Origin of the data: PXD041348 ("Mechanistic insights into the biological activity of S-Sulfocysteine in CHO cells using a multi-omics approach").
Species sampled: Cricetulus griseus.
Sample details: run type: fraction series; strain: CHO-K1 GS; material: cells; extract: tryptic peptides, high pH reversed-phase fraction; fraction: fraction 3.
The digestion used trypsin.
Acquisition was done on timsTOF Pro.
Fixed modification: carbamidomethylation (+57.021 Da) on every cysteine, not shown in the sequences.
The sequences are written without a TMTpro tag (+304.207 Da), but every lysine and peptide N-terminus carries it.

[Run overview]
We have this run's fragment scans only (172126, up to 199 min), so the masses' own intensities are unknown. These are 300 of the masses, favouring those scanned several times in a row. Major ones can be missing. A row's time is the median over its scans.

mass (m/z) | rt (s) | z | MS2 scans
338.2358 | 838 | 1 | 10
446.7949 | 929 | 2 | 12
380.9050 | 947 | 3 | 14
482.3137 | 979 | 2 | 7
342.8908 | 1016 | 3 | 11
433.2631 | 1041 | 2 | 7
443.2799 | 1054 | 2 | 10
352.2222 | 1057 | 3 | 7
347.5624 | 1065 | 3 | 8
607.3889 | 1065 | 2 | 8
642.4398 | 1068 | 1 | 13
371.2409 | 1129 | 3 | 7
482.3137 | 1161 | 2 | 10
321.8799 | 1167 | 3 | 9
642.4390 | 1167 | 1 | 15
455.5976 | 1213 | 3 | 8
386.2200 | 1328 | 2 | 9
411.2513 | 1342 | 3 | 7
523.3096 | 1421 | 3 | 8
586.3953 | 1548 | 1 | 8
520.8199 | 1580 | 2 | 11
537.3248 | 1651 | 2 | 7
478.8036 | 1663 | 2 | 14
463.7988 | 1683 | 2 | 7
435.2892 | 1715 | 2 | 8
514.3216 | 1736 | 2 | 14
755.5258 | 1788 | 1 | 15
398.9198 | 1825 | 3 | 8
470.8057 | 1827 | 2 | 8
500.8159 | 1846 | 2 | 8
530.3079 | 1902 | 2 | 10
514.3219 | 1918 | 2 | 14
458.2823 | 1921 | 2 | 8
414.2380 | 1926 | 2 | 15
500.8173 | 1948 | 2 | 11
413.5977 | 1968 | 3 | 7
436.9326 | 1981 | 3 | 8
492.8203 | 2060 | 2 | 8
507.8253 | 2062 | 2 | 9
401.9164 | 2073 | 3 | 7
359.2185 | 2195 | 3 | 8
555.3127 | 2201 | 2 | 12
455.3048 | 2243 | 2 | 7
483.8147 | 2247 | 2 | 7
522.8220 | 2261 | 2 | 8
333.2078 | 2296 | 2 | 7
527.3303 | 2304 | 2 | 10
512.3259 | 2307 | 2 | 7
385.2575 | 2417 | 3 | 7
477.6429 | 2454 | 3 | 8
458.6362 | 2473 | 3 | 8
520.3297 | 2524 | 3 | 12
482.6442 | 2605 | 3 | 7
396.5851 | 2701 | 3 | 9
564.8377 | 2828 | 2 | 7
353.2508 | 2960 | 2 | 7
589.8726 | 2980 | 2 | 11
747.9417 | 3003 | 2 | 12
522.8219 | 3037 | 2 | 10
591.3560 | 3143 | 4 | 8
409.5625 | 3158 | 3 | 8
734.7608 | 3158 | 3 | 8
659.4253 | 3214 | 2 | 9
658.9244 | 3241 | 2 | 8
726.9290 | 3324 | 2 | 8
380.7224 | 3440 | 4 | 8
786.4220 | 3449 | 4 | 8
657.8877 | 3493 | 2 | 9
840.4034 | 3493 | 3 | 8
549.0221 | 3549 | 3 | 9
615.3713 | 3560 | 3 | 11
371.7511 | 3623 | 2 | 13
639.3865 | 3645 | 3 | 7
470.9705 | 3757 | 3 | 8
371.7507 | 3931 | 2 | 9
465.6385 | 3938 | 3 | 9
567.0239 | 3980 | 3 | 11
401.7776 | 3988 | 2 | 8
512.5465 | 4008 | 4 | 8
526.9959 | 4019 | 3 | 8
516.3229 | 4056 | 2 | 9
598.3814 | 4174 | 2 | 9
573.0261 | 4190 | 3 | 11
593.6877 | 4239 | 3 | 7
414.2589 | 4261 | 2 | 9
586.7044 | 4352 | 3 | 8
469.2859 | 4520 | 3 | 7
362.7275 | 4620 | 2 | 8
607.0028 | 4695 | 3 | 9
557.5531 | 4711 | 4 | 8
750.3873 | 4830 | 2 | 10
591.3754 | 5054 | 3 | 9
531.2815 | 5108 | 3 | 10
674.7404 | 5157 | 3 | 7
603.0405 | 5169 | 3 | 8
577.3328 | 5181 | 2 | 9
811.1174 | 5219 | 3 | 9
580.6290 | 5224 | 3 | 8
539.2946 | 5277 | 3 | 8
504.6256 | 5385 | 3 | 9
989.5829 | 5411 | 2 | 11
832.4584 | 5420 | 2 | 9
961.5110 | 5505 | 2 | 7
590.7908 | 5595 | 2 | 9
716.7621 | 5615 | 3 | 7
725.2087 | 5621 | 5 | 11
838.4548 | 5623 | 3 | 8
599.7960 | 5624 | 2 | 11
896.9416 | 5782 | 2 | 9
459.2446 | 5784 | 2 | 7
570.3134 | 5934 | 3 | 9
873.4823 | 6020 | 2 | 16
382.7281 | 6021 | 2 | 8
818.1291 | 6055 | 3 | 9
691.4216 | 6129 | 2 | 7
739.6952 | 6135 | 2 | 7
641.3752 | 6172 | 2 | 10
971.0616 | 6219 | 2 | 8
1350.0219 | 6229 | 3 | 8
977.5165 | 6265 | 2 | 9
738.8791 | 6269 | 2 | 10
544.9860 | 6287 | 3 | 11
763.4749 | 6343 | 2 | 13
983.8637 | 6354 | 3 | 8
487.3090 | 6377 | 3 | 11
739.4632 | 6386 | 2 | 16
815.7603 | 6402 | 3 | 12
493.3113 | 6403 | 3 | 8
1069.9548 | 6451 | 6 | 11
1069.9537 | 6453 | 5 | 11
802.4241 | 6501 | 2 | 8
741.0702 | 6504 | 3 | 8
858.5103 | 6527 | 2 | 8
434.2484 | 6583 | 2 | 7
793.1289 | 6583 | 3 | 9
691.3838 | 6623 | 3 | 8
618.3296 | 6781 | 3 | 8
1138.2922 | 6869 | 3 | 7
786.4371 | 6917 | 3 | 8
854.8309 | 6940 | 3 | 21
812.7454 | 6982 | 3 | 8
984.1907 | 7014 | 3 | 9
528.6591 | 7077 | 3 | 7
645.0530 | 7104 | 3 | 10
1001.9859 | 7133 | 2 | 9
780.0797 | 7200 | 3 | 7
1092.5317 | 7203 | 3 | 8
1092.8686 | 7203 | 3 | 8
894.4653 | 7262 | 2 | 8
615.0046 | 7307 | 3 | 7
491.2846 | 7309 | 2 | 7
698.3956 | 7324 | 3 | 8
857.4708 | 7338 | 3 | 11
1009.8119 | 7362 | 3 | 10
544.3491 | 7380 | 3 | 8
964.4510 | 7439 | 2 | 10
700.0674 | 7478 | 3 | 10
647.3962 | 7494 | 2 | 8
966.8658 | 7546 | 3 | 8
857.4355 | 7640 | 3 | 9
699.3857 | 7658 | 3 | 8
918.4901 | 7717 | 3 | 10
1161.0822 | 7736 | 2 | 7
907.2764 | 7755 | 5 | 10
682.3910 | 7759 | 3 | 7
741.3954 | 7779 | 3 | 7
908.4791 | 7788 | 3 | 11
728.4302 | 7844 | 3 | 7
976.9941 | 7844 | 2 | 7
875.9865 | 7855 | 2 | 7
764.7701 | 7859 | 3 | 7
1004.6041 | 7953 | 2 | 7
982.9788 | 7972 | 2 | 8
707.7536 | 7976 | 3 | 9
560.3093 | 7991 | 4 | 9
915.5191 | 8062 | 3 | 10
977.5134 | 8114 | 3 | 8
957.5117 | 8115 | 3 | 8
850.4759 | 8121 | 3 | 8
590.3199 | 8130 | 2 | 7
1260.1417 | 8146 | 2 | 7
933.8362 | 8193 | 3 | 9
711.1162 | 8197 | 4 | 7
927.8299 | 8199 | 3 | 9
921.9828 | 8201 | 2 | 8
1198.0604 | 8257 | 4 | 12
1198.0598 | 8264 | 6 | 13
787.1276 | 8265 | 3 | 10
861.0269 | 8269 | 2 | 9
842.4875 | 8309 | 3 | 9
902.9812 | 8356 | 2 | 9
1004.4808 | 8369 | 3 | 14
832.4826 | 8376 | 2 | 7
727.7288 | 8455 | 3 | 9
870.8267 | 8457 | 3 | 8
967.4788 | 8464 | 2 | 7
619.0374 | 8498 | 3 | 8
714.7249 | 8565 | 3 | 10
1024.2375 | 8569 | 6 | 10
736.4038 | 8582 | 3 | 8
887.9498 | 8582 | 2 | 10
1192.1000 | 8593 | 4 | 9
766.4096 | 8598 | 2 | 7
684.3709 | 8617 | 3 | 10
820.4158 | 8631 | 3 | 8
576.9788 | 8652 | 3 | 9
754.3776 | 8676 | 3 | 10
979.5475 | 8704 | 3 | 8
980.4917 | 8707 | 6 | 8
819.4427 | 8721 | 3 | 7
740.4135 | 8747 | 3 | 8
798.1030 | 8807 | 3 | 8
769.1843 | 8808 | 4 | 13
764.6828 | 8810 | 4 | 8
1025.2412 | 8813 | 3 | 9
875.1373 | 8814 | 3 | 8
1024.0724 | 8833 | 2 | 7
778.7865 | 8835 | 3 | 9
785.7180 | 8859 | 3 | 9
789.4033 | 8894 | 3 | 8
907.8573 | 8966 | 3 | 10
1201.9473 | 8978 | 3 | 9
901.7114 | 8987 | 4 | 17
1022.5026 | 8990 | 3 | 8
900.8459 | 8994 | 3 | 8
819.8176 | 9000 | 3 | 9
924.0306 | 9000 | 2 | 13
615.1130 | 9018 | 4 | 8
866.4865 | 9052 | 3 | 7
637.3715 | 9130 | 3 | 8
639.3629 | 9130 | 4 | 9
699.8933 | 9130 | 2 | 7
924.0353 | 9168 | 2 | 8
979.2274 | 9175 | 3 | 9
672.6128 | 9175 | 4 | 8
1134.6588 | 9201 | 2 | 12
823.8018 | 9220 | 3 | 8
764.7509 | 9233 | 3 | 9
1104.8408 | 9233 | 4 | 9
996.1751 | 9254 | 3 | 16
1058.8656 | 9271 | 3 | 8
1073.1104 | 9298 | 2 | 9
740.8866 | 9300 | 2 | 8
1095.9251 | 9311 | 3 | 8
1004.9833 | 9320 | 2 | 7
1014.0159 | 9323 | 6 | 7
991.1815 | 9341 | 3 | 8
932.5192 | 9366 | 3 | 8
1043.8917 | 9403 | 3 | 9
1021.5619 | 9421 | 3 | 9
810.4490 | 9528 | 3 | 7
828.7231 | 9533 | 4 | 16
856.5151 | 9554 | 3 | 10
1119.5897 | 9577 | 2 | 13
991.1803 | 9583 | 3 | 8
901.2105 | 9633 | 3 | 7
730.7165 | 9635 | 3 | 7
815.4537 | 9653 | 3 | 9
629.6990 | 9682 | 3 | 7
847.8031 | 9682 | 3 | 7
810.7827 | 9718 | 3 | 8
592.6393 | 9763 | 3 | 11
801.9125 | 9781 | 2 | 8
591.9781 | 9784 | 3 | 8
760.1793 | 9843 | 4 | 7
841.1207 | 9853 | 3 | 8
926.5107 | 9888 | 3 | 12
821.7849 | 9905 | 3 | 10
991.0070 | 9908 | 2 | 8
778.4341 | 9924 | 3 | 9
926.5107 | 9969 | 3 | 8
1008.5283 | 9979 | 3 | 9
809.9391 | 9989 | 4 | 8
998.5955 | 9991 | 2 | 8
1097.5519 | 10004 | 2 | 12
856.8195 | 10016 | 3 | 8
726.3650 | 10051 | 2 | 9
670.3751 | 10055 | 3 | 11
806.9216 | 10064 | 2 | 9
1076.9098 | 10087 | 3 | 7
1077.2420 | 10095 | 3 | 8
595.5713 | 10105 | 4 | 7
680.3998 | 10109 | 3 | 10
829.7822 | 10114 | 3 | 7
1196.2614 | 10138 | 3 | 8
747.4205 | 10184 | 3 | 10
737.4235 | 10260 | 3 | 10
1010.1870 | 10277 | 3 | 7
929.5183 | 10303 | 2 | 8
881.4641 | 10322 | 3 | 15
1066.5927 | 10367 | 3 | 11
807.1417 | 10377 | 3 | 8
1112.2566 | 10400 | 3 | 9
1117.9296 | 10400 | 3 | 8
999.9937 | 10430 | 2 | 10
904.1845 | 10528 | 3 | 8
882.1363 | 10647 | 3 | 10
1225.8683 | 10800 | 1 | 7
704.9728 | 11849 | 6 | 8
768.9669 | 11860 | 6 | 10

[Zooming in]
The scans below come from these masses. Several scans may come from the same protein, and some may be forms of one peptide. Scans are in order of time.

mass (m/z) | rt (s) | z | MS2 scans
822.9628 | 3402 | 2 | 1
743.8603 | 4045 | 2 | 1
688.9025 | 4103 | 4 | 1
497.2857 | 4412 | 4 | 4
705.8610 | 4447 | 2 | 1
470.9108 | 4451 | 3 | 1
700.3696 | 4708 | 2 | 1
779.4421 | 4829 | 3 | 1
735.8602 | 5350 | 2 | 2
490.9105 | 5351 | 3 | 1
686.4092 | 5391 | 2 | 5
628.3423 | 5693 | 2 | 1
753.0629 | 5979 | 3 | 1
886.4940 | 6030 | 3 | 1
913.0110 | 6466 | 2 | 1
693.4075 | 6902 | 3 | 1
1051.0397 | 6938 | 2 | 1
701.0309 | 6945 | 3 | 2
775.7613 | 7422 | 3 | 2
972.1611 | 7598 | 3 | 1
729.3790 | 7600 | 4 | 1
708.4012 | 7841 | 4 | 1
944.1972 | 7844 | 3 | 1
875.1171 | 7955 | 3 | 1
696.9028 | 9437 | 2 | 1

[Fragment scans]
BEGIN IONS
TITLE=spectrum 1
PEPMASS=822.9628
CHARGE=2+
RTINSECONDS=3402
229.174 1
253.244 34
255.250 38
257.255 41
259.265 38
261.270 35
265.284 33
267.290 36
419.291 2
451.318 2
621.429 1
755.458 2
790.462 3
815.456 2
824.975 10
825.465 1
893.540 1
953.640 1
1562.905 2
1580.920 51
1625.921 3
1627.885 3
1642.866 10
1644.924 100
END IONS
Identified fragments: 451.32: y1, 621.43: y3, 893.54: y6, 1644.92: precursor
Plausible peptides: {"AQTM(ox)ANSGIK": "90%"}
Protein: Aminoacyl tRNA synthase complex-interacting multifunctional protein 1 (AIMP1, O54873)

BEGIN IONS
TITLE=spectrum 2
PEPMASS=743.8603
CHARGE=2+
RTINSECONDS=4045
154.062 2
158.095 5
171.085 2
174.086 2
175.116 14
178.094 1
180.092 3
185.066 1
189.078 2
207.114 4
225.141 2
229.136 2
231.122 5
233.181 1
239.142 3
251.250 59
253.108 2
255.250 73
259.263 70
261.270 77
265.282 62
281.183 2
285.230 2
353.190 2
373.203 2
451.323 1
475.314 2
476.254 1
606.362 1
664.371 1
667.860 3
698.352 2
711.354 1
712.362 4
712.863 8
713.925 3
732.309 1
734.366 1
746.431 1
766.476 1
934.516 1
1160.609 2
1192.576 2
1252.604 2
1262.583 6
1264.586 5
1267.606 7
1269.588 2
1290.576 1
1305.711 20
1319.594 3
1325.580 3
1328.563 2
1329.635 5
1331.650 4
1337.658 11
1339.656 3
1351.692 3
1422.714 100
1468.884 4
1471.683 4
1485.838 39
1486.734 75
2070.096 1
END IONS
Identified fragments: 158.10: y1-NH3, 175.12: y1, 475.31: b2, 606.36: b3
Plausible peptides: {"GLMGM(ox)CVNER": "85%", "GLM(ox)GMCVNER": "5%"}
The site of the modification is ambiguous.
Protein: peptidylprolyl isomerase (Fkbp10, G3HLV1)

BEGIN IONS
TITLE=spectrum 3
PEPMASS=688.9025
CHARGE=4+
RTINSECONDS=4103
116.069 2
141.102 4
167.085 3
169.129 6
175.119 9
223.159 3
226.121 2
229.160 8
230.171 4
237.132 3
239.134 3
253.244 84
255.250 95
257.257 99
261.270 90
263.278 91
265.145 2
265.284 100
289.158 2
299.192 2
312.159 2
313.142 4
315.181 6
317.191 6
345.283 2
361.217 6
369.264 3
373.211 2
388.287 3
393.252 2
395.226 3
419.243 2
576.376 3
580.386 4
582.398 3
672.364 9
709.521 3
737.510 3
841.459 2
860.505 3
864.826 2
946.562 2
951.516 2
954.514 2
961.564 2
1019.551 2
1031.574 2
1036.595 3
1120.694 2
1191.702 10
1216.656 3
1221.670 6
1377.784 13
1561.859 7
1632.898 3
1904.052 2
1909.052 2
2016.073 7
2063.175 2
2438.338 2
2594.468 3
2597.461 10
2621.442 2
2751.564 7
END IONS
Identified fragments: 175.12: y1, 361.22: y3, 369.26: b1²⁺, 672.36: y6, 709.52: a1, 737.51: b1, 951.52: y16-NH3²⁺, 1120.69: b5, 1191.70: y8, 1377.78: y10, 1561.86: b10, 1632.90: y13, 2016.07: y17, 2063.18: b12-H2O
Plausible peptides: {"KPQSAAPSADSKPVDVSR": "90%"}
Protein: a variant or close relative of Aminoacyl tRNA synthase complex-interacting multifunctional protein 1 (AIMP1, O54873)

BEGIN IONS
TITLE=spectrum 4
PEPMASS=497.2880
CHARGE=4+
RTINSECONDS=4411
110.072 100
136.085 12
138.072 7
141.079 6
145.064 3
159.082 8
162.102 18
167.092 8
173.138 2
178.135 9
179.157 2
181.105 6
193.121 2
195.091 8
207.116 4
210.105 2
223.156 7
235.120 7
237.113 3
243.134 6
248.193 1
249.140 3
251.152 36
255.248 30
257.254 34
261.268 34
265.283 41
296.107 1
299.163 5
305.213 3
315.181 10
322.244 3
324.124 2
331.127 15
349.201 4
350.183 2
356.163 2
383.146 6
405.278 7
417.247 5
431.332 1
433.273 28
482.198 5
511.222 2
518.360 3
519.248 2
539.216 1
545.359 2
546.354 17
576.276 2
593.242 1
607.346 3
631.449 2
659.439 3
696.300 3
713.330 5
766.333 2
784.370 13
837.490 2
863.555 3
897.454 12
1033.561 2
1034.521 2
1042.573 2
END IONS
Identified fragments: 110.07: immonium H, 305.21: intact tag, 331.13: internal-GESG, 405.28: a1, 433.27: b1, 518.36: a2, 519.25: y5, 546.35: b2, 576.28: y6, 631.45: a3, 659.44: b3, 696.30: y7-NH3, 713.33: y7, 784.37: y8, 897.45: y9, 1034.52: y10
Plausible peptides: {"QLIVPPHLAHGESGAR": "99%"}
Protein: peptidylprolyl isomerase (Fkbp10, G3HLV1)

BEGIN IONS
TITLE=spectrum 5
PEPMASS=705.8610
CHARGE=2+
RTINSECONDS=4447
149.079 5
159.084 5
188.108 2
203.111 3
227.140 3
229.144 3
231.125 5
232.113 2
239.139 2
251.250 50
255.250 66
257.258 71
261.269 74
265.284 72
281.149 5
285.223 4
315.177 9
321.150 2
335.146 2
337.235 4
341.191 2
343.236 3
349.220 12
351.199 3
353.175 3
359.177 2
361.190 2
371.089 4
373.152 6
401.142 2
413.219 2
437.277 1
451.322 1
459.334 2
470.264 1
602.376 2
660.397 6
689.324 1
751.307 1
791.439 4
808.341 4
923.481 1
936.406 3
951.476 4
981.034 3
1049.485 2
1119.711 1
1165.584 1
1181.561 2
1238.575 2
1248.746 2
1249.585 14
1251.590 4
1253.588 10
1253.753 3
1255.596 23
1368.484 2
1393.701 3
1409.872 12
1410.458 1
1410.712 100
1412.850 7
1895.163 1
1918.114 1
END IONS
Identified fragments: 361.19: y3, 660.40: b4, 791.44: b5, 808.34: y7, 923.48: a6, 936.41: y8, 951.48: b6, 1049.49: y9, 1410.71: precursor
Plausible peptides: {"GLQGMCVGER": "90%"}
Protein: peptidylprolyl isomerase (Fkbp10, G3HLV1)

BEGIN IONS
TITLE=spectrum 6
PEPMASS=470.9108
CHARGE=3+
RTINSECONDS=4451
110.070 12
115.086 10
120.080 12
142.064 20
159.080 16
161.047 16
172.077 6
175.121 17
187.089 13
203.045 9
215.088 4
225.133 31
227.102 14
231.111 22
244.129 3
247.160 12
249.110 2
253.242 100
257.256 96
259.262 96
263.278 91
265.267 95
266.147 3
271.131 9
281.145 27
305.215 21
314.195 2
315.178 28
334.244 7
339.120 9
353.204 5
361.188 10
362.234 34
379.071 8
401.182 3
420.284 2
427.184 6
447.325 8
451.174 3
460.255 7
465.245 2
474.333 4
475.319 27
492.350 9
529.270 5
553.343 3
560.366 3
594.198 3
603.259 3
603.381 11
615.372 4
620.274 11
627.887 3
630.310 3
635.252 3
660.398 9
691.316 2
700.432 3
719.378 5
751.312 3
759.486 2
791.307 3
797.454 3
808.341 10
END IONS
Same neutral mass as scan 5, in a different charge state and at about the same time. Shared peaks include scan 5's b4, y3 and y7.
Identified fragments: 175.12: y1, 305.22: intact tag, 334.24: a1, 361.19: y3, 362.23: b1, 447.33: a2, 460.26: y4, 475.32: b2, 603.26: y5-NH3, 603.38: b3, 620.27: y5, 660.40: b4, 751.31: y6, 791.31: y7-NH3, 808.34: y7
Plausible peptides: {"GLQGMCVGER": "99%"}
Protein: peptidylprolyl isomerase (Fkbp10, G3HLV1)

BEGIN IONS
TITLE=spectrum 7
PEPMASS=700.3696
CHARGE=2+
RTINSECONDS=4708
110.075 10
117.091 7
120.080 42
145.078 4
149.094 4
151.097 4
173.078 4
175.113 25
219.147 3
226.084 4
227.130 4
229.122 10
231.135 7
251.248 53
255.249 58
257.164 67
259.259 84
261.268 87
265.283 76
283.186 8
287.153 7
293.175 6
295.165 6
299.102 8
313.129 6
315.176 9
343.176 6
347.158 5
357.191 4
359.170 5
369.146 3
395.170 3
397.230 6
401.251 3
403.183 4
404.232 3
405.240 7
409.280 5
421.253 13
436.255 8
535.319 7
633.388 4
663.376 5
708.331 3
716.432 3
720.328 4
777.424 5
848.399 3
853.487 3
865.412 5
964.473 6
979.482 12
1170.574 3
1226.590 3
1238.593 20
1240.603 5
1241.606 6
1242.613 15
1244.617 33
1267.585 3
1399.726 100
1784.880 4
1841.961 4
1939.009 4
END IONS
Identified fragments: 120.08: immonium F, 257.16: y2-NH3, 404.23: y3-NH3, 421.25: y3, 436.26: b1, 535.32: b2, 663.38: b3, 720.33: y6-NH3, 777.42: b4, 848.40: y7-NH3, 865.41: y7, 964.47: y8, 979.48: b6, 1399.73: precursor
Plausible peptides: {"MVQNSDFVR": "99%"}
Protein: peptidylprolyl isomerase (Fkbp10, G3HLV1)

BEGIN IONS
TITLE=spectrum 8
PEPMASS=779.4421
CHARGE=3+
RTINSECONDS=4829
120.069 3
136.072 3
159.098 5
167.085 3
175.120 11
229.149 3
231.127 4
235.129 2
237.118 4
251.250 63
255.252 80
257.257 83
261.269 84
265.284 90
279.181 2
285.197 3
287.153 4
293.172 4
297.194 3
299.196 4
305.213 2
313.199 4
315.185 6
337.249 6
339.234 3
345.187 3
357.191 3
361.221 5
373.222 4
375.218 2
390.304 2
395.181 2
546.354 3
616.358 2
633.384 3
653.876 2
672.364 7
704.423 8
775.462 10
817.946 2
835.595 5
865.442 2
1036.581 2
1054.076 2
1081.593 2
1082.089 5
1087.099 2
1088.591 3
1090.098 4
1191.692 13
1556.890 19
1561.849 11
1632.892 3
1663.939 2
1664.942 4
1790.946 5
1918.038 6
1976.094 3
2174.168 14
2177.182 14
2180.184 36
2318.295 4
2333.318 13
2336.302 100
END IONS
Identified fragments: 175.12: y1, 305.21: intact tag, 361.22: y3, 390.30: a1, 546.35: b2, 616.36: b3-NH3, 633.38: b3, 653.88: y9²⁺, 672.36: y6, 704.42: b4, 775.46: b5, 1081.59: b16²⁺, 1082.09: b16²⁺+i, 1191.69: y8, 1561.85: y12, 1632.89: y13, 1664.94: b11, 1790.95: y15, 1976.09: b14, 2336.30: precursor
Plausible peptides: {"LQSAAPSADSKPVDVSR": "90%"}
Protein: Aminoacyl tRNA synthase complex-interacting multifunctional protein 1 (AIMP1, O54873)

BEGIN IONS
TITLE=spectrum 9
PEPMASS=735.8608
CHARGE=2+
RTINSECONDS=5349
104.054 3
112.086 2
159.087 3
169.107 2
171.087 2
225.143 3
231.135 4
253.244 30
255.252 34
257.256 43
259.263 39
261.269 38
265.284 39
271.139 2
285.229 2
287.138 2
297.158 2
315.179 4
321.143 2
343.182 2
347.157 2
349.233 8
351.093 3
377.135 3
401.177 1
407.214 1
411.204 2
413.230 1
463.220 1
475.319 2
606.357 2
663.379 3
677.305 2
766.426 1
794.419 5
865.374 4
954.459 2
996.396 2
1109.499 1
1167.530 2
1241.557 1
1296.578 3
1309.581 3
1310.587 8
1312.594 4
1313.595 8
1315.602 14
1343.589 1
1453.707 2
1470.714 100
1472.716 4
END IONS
Identified fragments: 104.05: immonium M, 112.09: immonium R-NH3, 287.14: y2-NH3, 401.18: y3-NH3, 475.32: b2, 606.36: b3, 663.38: b4, 677.31: y5, 766.43: a5, 794.42: b5, 865.37: y7, 954.46: b6, 996.40: y8, 1109.50: y9, 1470.71: precursor
Plausible peptides: {"GLMGMCVNER": "90%"}
Protein: peptidylprolyl isomerase (Fkbp10, G3HLV1)

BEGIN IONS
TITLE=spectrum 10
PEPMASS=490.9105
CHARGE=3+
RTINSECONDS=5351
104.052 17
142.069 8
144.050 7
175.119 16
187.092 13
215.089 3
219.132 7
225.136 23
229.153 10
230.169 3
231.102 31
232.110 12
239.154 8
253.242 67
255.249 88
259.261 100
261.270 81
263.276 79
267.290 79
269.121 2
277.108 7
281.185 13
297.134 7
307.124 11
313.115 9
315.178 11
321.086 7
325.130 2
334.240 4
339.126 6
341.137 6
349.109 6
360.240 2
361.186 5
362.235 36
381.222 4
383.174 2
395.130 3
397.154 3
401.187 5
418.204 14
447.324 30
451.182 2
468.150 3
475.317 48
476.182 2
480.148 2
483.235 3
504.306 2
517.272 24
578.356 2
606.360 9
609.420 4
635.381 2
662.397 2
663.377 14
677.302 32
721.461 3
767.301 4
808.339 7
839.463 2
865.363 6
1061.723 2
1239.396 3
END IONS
Same neutral mass as scan 9, in a different charge state and at about the same time. Shared peaks include scan 9's b2, b3, b4, y5 and y7.
Identified fragments: 104.05: immonium M, 175.12: y1, 334.24: a1, 362.24: b1, 418.20: y3, 447.32: a2, 475.32: b2, 517.27: y4, 606.36: b3, 635.38: a4, 663.38: b4, 677.30: y5, 808.34: y6, 865.36: y7
Plausible peptides: {"GLMGMCVNER": "99%"}
Protein: peptidylprolyl isomerase (Fkbp10, G3HLV1)

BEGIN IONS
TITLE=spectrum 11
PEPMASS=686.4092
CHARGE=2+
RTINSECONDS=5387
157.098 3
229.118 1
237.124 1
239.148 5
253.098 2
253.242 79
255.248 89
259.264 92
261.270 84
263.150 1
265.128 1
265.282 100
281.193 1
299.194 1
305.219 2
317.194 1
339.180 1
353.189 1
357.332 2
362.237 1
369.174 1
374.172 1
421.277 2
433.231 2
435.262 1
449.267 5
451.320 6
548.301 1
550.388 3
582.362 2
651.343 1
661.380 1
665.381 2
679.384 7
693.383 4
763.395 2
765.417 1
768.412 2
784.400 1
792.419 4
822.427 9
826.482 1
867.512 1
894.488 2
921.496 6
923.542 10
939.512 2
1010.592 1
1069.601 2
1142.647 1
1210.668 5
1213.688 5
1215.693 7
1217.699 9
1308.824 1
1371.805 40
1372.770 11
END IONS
Identified fragments: 362.24: b1, 421.28: a2, 449.27: b2, 451.32: y1, 550.39: y2, 693.38: b4, 822.43: b5, 921.50: b6, 923.54: y5, 1010.59: y6, 1371.81: precursor
Plausible peptides: {"GSPFEVK": "90%"}
Protein: Aminoacyl tRNA synthase complex-interacting multifunctional protein 1 (AIMP1, O54873)

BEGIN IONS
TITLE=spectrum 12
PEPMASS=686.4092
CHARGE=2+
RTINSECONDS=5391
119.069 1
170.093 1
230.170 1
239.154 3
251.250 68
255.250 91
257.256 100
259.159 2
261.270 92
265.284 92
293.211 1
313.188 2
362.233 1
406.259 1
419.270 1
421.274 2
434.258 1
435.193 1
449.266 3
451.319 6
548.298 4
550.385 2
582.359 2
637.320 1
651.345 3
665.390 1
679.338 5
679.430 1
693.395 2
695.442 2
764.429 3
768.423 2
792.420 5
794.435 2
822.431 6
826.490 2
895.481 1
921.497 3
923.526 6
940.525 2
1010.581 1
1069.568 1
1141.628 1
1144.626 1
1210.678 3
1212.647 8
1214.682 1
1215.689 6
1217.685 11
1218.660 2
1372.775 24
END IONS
Same precursor as scan 11 and at about the same time. Recurring here: that scan's b1, b2, b4, b5, b6, y1, y2 and y6.
Identified fragments: 362.23: b1, 421.27: a2, 449.27: b2, 451.32: y1, 550.39: y2, 665.39: a4, 679.43: y3, 693.40: b4, 794.44: a5, 822.43: b5, 826.49: y4, 921.50: b6, 1010.58: y6
Plausible peptides: {"GSPFEVK": "90%"}
Protein: Aminoacyl tRNA synthase complex-interacting multifunctional protein 1 (AIMP1, O54873)

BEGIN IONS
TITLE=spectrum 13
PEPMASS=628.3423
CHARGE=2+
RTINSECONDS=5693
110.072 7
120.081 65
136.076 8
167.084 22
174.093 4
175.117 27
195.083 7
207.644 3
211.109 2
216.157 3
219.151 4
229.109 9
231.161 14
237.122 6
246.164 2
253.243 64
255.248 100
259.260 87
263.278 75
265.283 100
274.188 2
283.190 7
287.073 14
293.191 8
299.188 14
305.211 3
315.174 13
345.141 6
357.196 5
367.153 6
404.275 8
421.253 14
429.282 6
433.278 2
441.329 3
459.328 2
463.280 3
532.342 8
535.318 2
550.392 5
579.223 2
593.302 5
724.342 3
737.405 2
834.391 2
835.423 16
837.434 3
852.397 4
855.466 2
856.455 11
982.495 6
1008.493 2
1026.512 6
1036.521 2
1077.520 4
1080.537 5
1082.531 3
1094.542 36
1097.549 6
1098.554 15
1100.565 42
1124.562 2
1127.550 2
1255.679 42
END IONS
Identified fragments: 120.08: immonium F, 175.12: y1, 274.19: y2, 305.21: intact tag, 404.28: b1, 421.25: y3, 532.34: b2, 593.30: y5, 724.34: y6, 834.39: y7-H2O, 835.42: b5, 852.40: y7, 982.50: b6, 1255.68: precursor
Plausible peptides: {"VQMGDFVR": "70%"}
Protein: peptidylprolyl isomerase (Fkbp10, G3HLV1), if the peptide is right

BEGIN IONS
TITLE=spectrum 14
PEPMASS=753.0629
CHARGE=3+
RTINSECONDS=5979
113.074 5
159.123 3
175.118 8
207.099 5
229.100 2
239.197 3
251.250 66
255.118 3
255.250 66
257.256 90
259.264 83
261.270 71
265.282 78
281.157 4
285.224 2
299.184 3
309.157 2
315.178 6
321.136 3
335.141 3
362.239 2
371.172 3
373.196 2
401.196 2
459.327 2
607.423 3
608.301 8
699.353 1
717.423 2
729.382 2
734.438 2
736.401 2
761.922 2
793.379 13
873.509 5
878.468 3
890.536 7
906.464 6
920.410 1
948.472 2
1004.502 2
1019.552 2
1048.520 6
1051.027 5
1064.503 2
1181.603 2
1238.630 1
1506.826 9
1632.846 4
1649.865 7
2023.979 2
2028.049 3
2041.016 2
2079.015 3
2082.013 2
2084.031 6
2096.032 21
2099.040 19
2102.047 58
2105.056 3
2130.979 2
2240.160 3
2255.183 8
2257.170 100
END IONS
Identified fragments: 175.12: y1, 362.24: b1, 607.42: y2, 608.30: b3, 793.38: b5, 873.51: y5-NH3, 878.47: a6, 890.54: y5, 906.46: b6, 948.47: y14²⁺, 1019.55: b7, 1181.60: y7, 1238.63: y8, 1632.85: y12-NH3, 1649.87: y12, 2257.17: precursor
Plausible peptides: {"GMDQGLLGMCPGEKR": "90%"}
Protein: peptidylprolyl isomerase (Fkbp10, G3HLV1)

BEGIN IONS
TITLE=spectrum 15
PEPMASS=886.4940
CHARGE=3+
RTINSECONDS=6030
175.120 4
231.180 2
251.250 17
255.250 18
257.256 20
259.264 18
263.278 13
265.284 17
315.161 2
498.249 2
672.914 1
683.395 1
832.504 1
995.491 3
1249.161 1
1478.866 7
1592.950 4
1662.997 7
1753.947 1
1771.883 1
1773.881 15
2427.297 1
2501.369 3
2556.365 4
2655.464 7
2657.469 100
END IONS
Identified fragments: 175.12: y1, 498.25: y10²⁺, 683.40: b7²⁺, 995.49: y10, 1478.87: b8, 1663.00: b10, 2657.47: precursor
Plausible peptides: {"SSPEKVEILAPPNGSVPGDR": "60%"}
Protein: Aminoacyl tRNA synthase complex-interacting multifunctional protein 1 (AIMP1, O54873), if the peptide is right

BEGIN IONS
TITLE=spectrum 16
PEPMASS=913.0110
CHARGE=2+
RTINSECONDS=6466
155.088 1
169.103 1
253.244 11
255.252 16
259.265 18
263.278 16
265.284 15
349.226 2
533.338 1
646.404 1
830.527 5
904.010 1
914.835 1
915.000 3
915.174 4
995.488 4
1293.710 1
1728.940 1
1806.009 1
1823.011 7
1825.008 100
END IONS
Identified fragments: 646.40: b3, 830.53: b5, 904.01: precursor-H2O²⁺, 995.49: y10, 1825.01: precursor
Plausible peptides: {"VEILAPPNGSVPGDR": "60%"}
Protein: Aminoacyl tRNA synthase complex-interacting multifunctional protein 1 (AIMP1, O54873), if the peptide is right

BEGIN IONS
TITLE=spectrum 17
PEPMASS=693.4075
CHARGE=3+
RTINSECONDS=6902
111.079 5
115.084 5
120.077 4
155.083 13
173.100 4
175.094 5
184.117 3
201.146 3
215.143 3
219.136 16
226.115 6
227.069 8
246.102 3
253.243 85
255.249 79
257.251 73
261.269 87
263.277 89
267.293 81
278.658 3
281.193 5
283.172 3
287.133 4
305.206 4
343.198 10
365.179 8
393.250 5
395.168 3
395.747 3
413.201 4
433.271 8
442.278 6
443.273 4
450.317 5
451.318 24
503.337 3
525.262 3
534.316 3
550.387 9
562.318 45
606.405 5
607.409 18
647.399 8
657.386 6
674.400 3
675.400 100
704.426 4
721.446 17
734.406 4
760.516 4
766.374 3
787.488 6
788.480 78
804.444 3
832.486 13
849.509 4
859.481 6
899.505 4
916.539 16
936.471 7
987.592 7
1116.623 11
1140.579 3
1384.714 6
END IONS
Identified fragments: 433.27: b1, 451.32: y1, 534.32: a2, 550.39: y2, 562.32: b2, 607.41: y3, 647.40: a3, 657.39: b3-H2O, 675.40: b3, 704.43: y4-NH3, 721.45: y4, 788.48: b4, 832.49: y5-NH3, 849.51: y5, 899.51: b5-NH3, 916.54: b5, 1116.62: b7
Plausible peptides: {"QELIQAEIQNGVK": "99%"}
Protein: Aminoacyl tRNA synthase complex-interacting multifunctional protein 1 (AIMP1, O54873)

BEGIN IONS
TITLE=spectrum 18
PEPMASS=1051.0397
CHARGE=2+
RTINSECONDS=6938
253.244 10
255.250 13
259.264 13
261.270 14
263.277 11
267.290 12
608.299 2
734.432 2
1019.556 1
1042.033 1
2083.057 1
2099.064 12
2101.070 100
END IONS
Compared with scan 14, the neutral mass is about 156.10 Da lighter. The peaks in common include scan 14's b3 and b7. Moved by the same mass: that scan's y5 to 734.43 (y4 here).
Identified fragments: 608.30: b3, 734.43: y4, 1019.56: b7, 1042.03: precursor-H2O²⁺, 2101.07: precursor
Plausible peptides: {"GMDQGLLGMCPGEK": "60%"}
Protein: peptidylprolyl isomerase (Fkbp10, G3HLV1), if the peptide is right

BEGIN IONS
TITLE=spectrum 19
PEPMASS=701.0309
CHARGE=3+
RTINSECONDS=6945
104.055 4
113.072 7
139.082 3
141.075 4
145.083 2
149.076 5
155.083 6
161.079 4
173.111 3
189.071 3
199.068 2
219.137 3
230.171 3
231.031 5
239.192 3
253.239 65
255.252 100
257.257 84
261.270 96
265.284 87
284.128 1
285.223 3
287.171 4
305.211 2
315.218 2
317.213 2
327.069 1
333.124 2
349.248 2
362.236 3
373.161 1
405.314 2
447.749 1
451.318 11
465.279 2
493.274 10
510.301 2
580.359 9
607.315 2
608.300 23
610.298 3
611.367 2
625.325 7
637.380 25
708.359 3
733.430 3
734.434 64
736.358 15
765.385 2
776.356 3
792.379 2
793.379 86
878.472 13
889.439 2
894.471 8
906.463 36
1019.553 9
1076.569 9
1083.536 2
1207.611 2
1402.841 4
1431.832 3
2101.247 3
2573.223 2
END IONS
Compared with scan 14, the neutral mass is about 156.10 Da lighter. Recurring here: scan 14's b1, b3, b5, b6 and b7. Moved by the same mass: scan 14's y2 to 451.32 (y1 here), y5 to 734.43 (y4 here).
Identified fragments: 305.21: intact tag, 362.24: b1, 451.32: y1, 465.28: a2, 493.27: b2, 580.36: y2, 608.30: b3, 637.38: y3, 708.36: a4, 734.43: y4, 736.36: b4, 765.39: a5, 776.36: b5-NH3, 793.38: b5, 878.47: a6, 889.44: b6-NH3, 894.47: y5, 906.46: b6, 1019.55: b7, 1076.57: b8, 1207.61: b9
Plausible peptides: {"GMDQGLLGMCPGEK": "99%"}
Protein: peptidylprolyl isomerase (Fkbp10, G3HLV1)

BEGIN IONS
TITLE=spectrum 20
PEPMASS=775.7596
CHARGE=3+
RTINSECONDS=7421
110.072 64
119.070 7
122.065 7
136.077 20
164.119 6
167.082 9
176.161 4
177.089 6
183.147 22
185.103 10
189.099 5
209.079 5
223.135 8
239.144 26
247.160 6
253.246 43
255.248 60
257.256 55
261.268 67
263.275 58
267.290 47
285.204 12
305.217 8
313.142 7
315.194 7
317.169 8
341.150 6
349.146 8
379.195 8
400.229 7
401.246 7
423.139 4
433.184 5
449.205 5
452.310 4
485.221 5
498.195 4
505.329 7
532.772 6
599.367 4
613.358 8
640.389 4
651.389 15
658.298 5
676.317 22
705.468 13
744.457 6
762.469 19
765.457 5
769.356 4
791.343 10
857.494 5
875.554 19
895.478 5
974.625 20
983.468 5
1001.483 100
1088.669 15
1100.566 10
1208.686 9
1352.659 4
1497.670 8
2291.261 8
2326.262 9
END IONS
Identified fragments: 110.07: immonium H, 305.22: intact tag, 505.33: b2, 613.36: b9²⁺, 676.32: y5, 744.46: b5-H2O, 762.47: b5, 791.34: y6, 875.55: b6, 974.63: b7, 983.47: y8-H2O, 1001.48: y8, 1088.67: b8, 1100.57: y9, 1208.69: b9-NH3
Plausible peptides: {"TVISGLVNHVPLDQMQNR": "99%"}
Protein: Aminoacyl tRNA synthase complex-interacting multifunctional protein 1 (AIMP1, O54873)

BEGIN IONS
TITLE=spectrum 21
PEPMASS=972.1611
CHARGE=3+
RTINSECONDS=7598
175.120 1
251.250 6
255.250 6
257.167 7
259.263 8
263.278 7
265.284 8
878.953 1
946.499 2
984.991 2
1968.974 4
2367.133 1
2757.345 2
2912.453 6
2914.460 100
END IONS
Identified fragments: 175.12: y1, 878.95: y12²⁺, 946.50: b6, 984.99: y14²⁺, 1968.97: y14, 2914.46: precursor
Plausible peptides: {"LMPGQDPDKTIGDMFQNQDR": "60%"}
Protein: peptidylprolyl isomerase (Fkbp10, G3HLV1), if the peptide is right

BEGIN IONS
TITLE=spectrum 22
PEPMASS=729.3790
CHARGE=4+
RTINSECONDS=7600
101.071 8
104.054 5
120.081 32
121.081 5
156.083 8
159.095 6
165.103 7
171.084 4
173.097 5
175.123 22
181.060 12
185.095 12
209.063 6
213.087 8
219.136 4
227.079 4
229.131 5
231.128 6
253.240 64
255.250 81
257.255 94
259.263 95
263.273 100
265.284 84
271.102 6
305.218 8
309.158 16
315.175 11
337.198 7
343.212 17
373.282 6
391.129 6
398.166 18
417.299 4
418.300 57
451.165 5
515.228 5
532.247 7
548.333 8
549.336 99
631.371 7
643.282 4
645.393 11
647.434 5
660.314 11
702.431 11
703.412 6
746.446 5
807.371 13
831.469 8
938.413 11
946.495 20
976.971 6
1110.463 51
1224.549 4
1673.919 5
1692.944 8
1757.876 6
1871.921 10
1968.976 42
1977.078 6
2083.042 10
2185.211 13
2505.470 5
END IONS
Identified fragments: 101.07: immonium Q, 104.05: immonium M, 120.08: immonium F, 398.17: internal-PGQD, 418.30: b1, 451.17: internal-GDMF, 532.25: y4, 549.34: b2, 643.28: y5-NH3, 703.41: b4, 807.37: y6, 831.47: b5, 938.41: y7, 946.50: b6, 1110.46: y9, 1673.92: b10-H2O, 1871.92: y13, 1968.98: y14, 1977.08: b13
Plausible peptides: {"LMPGQDPDKTIGDMFQNQDR": "90%"}
Protein: peptidylprolyl isomerase (Fkbp10, G3HLV1)

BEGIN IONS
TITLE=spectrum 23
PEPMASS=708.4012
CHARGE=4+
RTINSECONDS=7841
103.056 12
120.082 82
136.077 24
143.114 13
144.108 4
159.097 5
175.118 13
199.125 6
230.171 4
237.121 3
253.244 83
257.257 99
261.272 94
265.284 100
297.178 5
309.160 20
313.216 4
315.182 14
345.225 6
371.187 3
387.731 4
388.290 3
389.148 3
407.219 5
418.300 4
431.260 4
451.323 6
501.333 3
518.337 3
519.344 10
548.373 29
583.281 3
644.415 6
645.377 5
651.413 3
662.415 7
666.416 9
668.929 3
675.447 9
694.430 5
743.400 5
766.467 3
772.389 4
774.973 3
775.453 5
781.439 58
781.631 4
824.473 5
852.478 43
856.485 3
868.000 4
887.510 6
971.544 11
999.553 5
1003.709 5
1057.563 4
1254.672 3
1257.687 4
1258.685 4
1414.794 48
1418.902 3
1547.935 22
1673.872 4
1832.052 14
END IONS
Identified fragments: 120.08: immonium F, 418.30: b1, 451.32: y1, 501.33: b2-H2O, 519.34: b2, 548.37: y2, 645.38: y3-NH3, 662.42: y3, 666.42: b3, 668.93: y6²⁺, 766.47: y8-NH3²⁺, 774.97: y8²⁺, 781.44: b4, 852.48: b5, 868.00: y10²⁺, 887.51: y5-NH3, 999.55: b6, 1832.05: y11
Plausible peptides: {"ITFDAFPGEPDKELNPK": "99%"}
Protein: Aminoacyl tRNA synthase complex-interacting multifunctional protein 1 (AIMP1, O54873)

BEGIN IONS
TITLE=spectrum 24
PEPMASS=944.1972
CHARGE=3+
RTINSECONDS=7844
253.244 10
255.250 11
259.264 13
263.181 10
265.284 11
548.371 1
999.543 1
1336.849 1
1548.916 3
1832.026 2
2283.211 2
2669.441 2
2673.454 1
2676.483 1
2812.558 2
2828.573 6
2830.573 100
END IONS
The same neutral mass as scan 23, in a different charge state and at about the same time. The peaks in common include that scan's b6, y2 and y11.
Identified fragments: 548.37: y2, 999.54: b6, 1336.85: y6, 1548.92: y8, 1832.03: y11, 2283.21: b15, 2830.57: precursor
Plausible peptides: {"ITFDAFPGEPDKELNPK": "90%"}
Protein: Aminoacyl tRNA synthase complex-interacting multifunctional protein 1 (AIMP1, O54873)

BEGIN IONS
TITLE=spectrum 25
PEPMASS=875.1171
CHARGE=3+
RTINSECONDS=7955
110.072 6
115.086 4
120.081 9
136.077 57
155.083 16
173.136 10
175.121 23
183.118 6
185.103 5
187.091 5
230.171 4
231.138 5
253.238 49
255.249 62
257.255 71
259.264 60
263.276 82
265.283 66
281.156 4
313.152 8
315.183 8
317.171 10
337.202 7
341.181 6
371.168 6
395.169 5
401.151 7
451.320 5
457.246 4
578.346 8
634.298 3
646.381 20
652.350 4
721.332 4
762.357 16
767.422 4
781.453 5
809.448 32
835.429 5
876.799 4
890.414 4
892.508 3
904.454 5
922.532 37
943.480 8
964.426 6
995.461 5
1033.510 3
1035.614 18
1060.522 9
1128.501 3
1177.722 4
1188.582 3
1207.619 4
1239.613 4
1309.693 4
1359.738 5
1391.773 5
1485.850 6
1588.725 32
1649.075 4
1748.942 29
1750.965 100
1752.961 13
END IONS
Identified fragments: 136.08: immonium Y, 175.12: y1, 401.15: internal-PGMD, 457.25: y4-NH3, 634.30: y5, 646.38: b4, 762.36: y7, 781.45: a5, 809.45: b5, 890.41: y8, 922.53: b6, 1035.61: b7, 1060.52: y10, 1188.58: y11, 1588.73: y15
Plausible peptides: {"VGQGYIIPGMDQGLQGACIGER": "90%"}
Protein: peptidylprolyl isomerase (Fkbp10, G3HLV1)

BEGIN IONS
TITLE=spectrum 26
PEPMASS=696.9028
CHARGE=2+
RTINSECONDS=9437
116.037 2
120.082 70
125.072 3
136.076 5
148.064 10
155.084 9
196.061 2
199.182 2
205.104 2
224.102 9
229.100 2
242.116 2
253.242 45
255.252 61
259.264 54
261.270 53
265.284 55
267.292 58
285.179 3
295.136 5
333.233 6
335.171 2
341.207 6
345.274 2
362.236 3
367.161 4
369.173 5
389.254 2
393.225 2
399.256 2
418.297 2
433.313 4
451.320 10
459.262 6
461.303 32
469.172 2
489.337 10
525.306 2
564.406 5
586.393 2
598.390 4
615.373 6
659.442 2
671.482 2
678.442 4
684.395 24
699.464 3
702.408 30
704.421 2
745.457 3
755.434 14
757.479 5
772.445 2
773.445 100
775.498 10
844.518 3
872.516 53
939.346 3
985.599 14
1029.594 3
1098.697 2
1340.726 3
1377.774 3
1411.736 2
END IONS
Identified fragments: 120.08: immonium F, 362.24: b1, 433.31: a2, 461.30: b2, 525.31: internal-PGSAVL, 615.37: b4, 684.40: b5-H2O, 702.41: b5, 755.43: b6-H2O, 773.45: b6, 844.52: a7, 872.52: b7, 985.60: b8
Plausible peptides: {"GVPGSAVLLFE": "99%"}
Protein: peptidylprolyl isomerase (Fkbp10, G3HLV1)

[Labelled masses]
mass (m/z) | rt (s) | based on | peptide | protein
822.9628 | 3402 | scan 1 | AQTM(ox)ANSGIK | AIMP1
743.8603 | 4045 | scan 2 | GLMGM(ox)CVNER (site uncertain) | Fkbp10
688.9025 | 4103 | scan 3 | KPQSAAPSADSKPVDVSR | a variant or close relative of AIMP1
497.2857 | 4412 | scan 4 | QLIVPPHLAHGESGAR | Fkbp10
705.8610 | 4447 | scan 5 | GLQGMCVGER | Fkbp10
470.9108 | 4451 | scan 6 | GLQGMCVGER | Fkbp10
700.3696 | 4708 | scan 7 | MVQNSDFVR | Fkbp10
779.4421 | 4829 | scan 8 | LQSAAPSADSKPVDVSR | AIMP1
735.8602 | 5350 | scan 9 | GLMGMCVNER | Fkbp10
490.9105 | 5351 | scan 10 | GLMGMCVNER | Fkbp10
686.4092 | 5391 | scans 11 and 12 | GSPFEVK | AIMP1
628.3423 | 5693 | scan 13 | VQMGDFVR (uncertain) | Fkbp10, if the peptide is right
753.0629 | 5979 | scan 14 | GMDQGLLGMCPGEKR | Fkbp10
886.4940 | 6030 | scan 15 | SSPEKVEILAPPNGSVPGDR (uncertain) | AIMP1, if the peptide is right
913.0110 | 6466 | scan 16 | VEILAPPNGSVPGDR (uncertain) | AIMP1, if the peptide is right
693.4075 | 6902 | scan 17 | QELIQAEIQNGVK | AIMP1
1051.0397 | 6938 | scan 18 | GMDQGLLGMCPGEK (uncertain) | Fkbp10, if the peptide is right
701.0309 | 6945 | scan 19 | GMDQGLLGMCPGEK | Fkbp10
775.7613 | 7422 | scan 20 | TVISGLVNHVPLDQMQNR | AIMP1
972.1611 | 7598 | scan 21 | LMPGQDPDKTIGDMFQNQDR (uncertain) | Fkbp10, if the peptide is right
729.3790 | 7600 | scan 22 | LMPGQDPDKTIGDMFQNQDR | Fkbp10
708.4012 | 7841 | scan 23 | ITFDAFPGEPDKELNPK | AIMP1
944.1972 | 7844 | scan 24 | ITFDAFPGEPDKELNPK | AIMP1
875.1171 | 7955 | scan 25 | VGQGYIIPGMDQGLQGACIGER | Fkbp10
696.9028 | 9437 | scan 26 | GVPGSAVLLFE | Fkbp10

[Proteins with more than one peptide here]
- Scans 1, 3, 8, 11, 12, 17, 20, 23 and 24: 7 peptides of Aminoacyl tRNA synthase complex-interacting multifunctional protein 1 (AIMP1, O54873) or of its close relatives. Scans 15 and 16 may belong here too.
- Scans 2, 4, 5, 6, 7, 9, 10, 14, 19, 22, 25 and 26: 9 peptides of peptidylprolyl isomerase (Fkbp10, G3HLV1). These scans cover residues 104-113, 169-177, 212-226, 316-337, 441-450, 452-478 and 536-555 of its 581 residues. Scans 13, 18 and 21 may belong here too.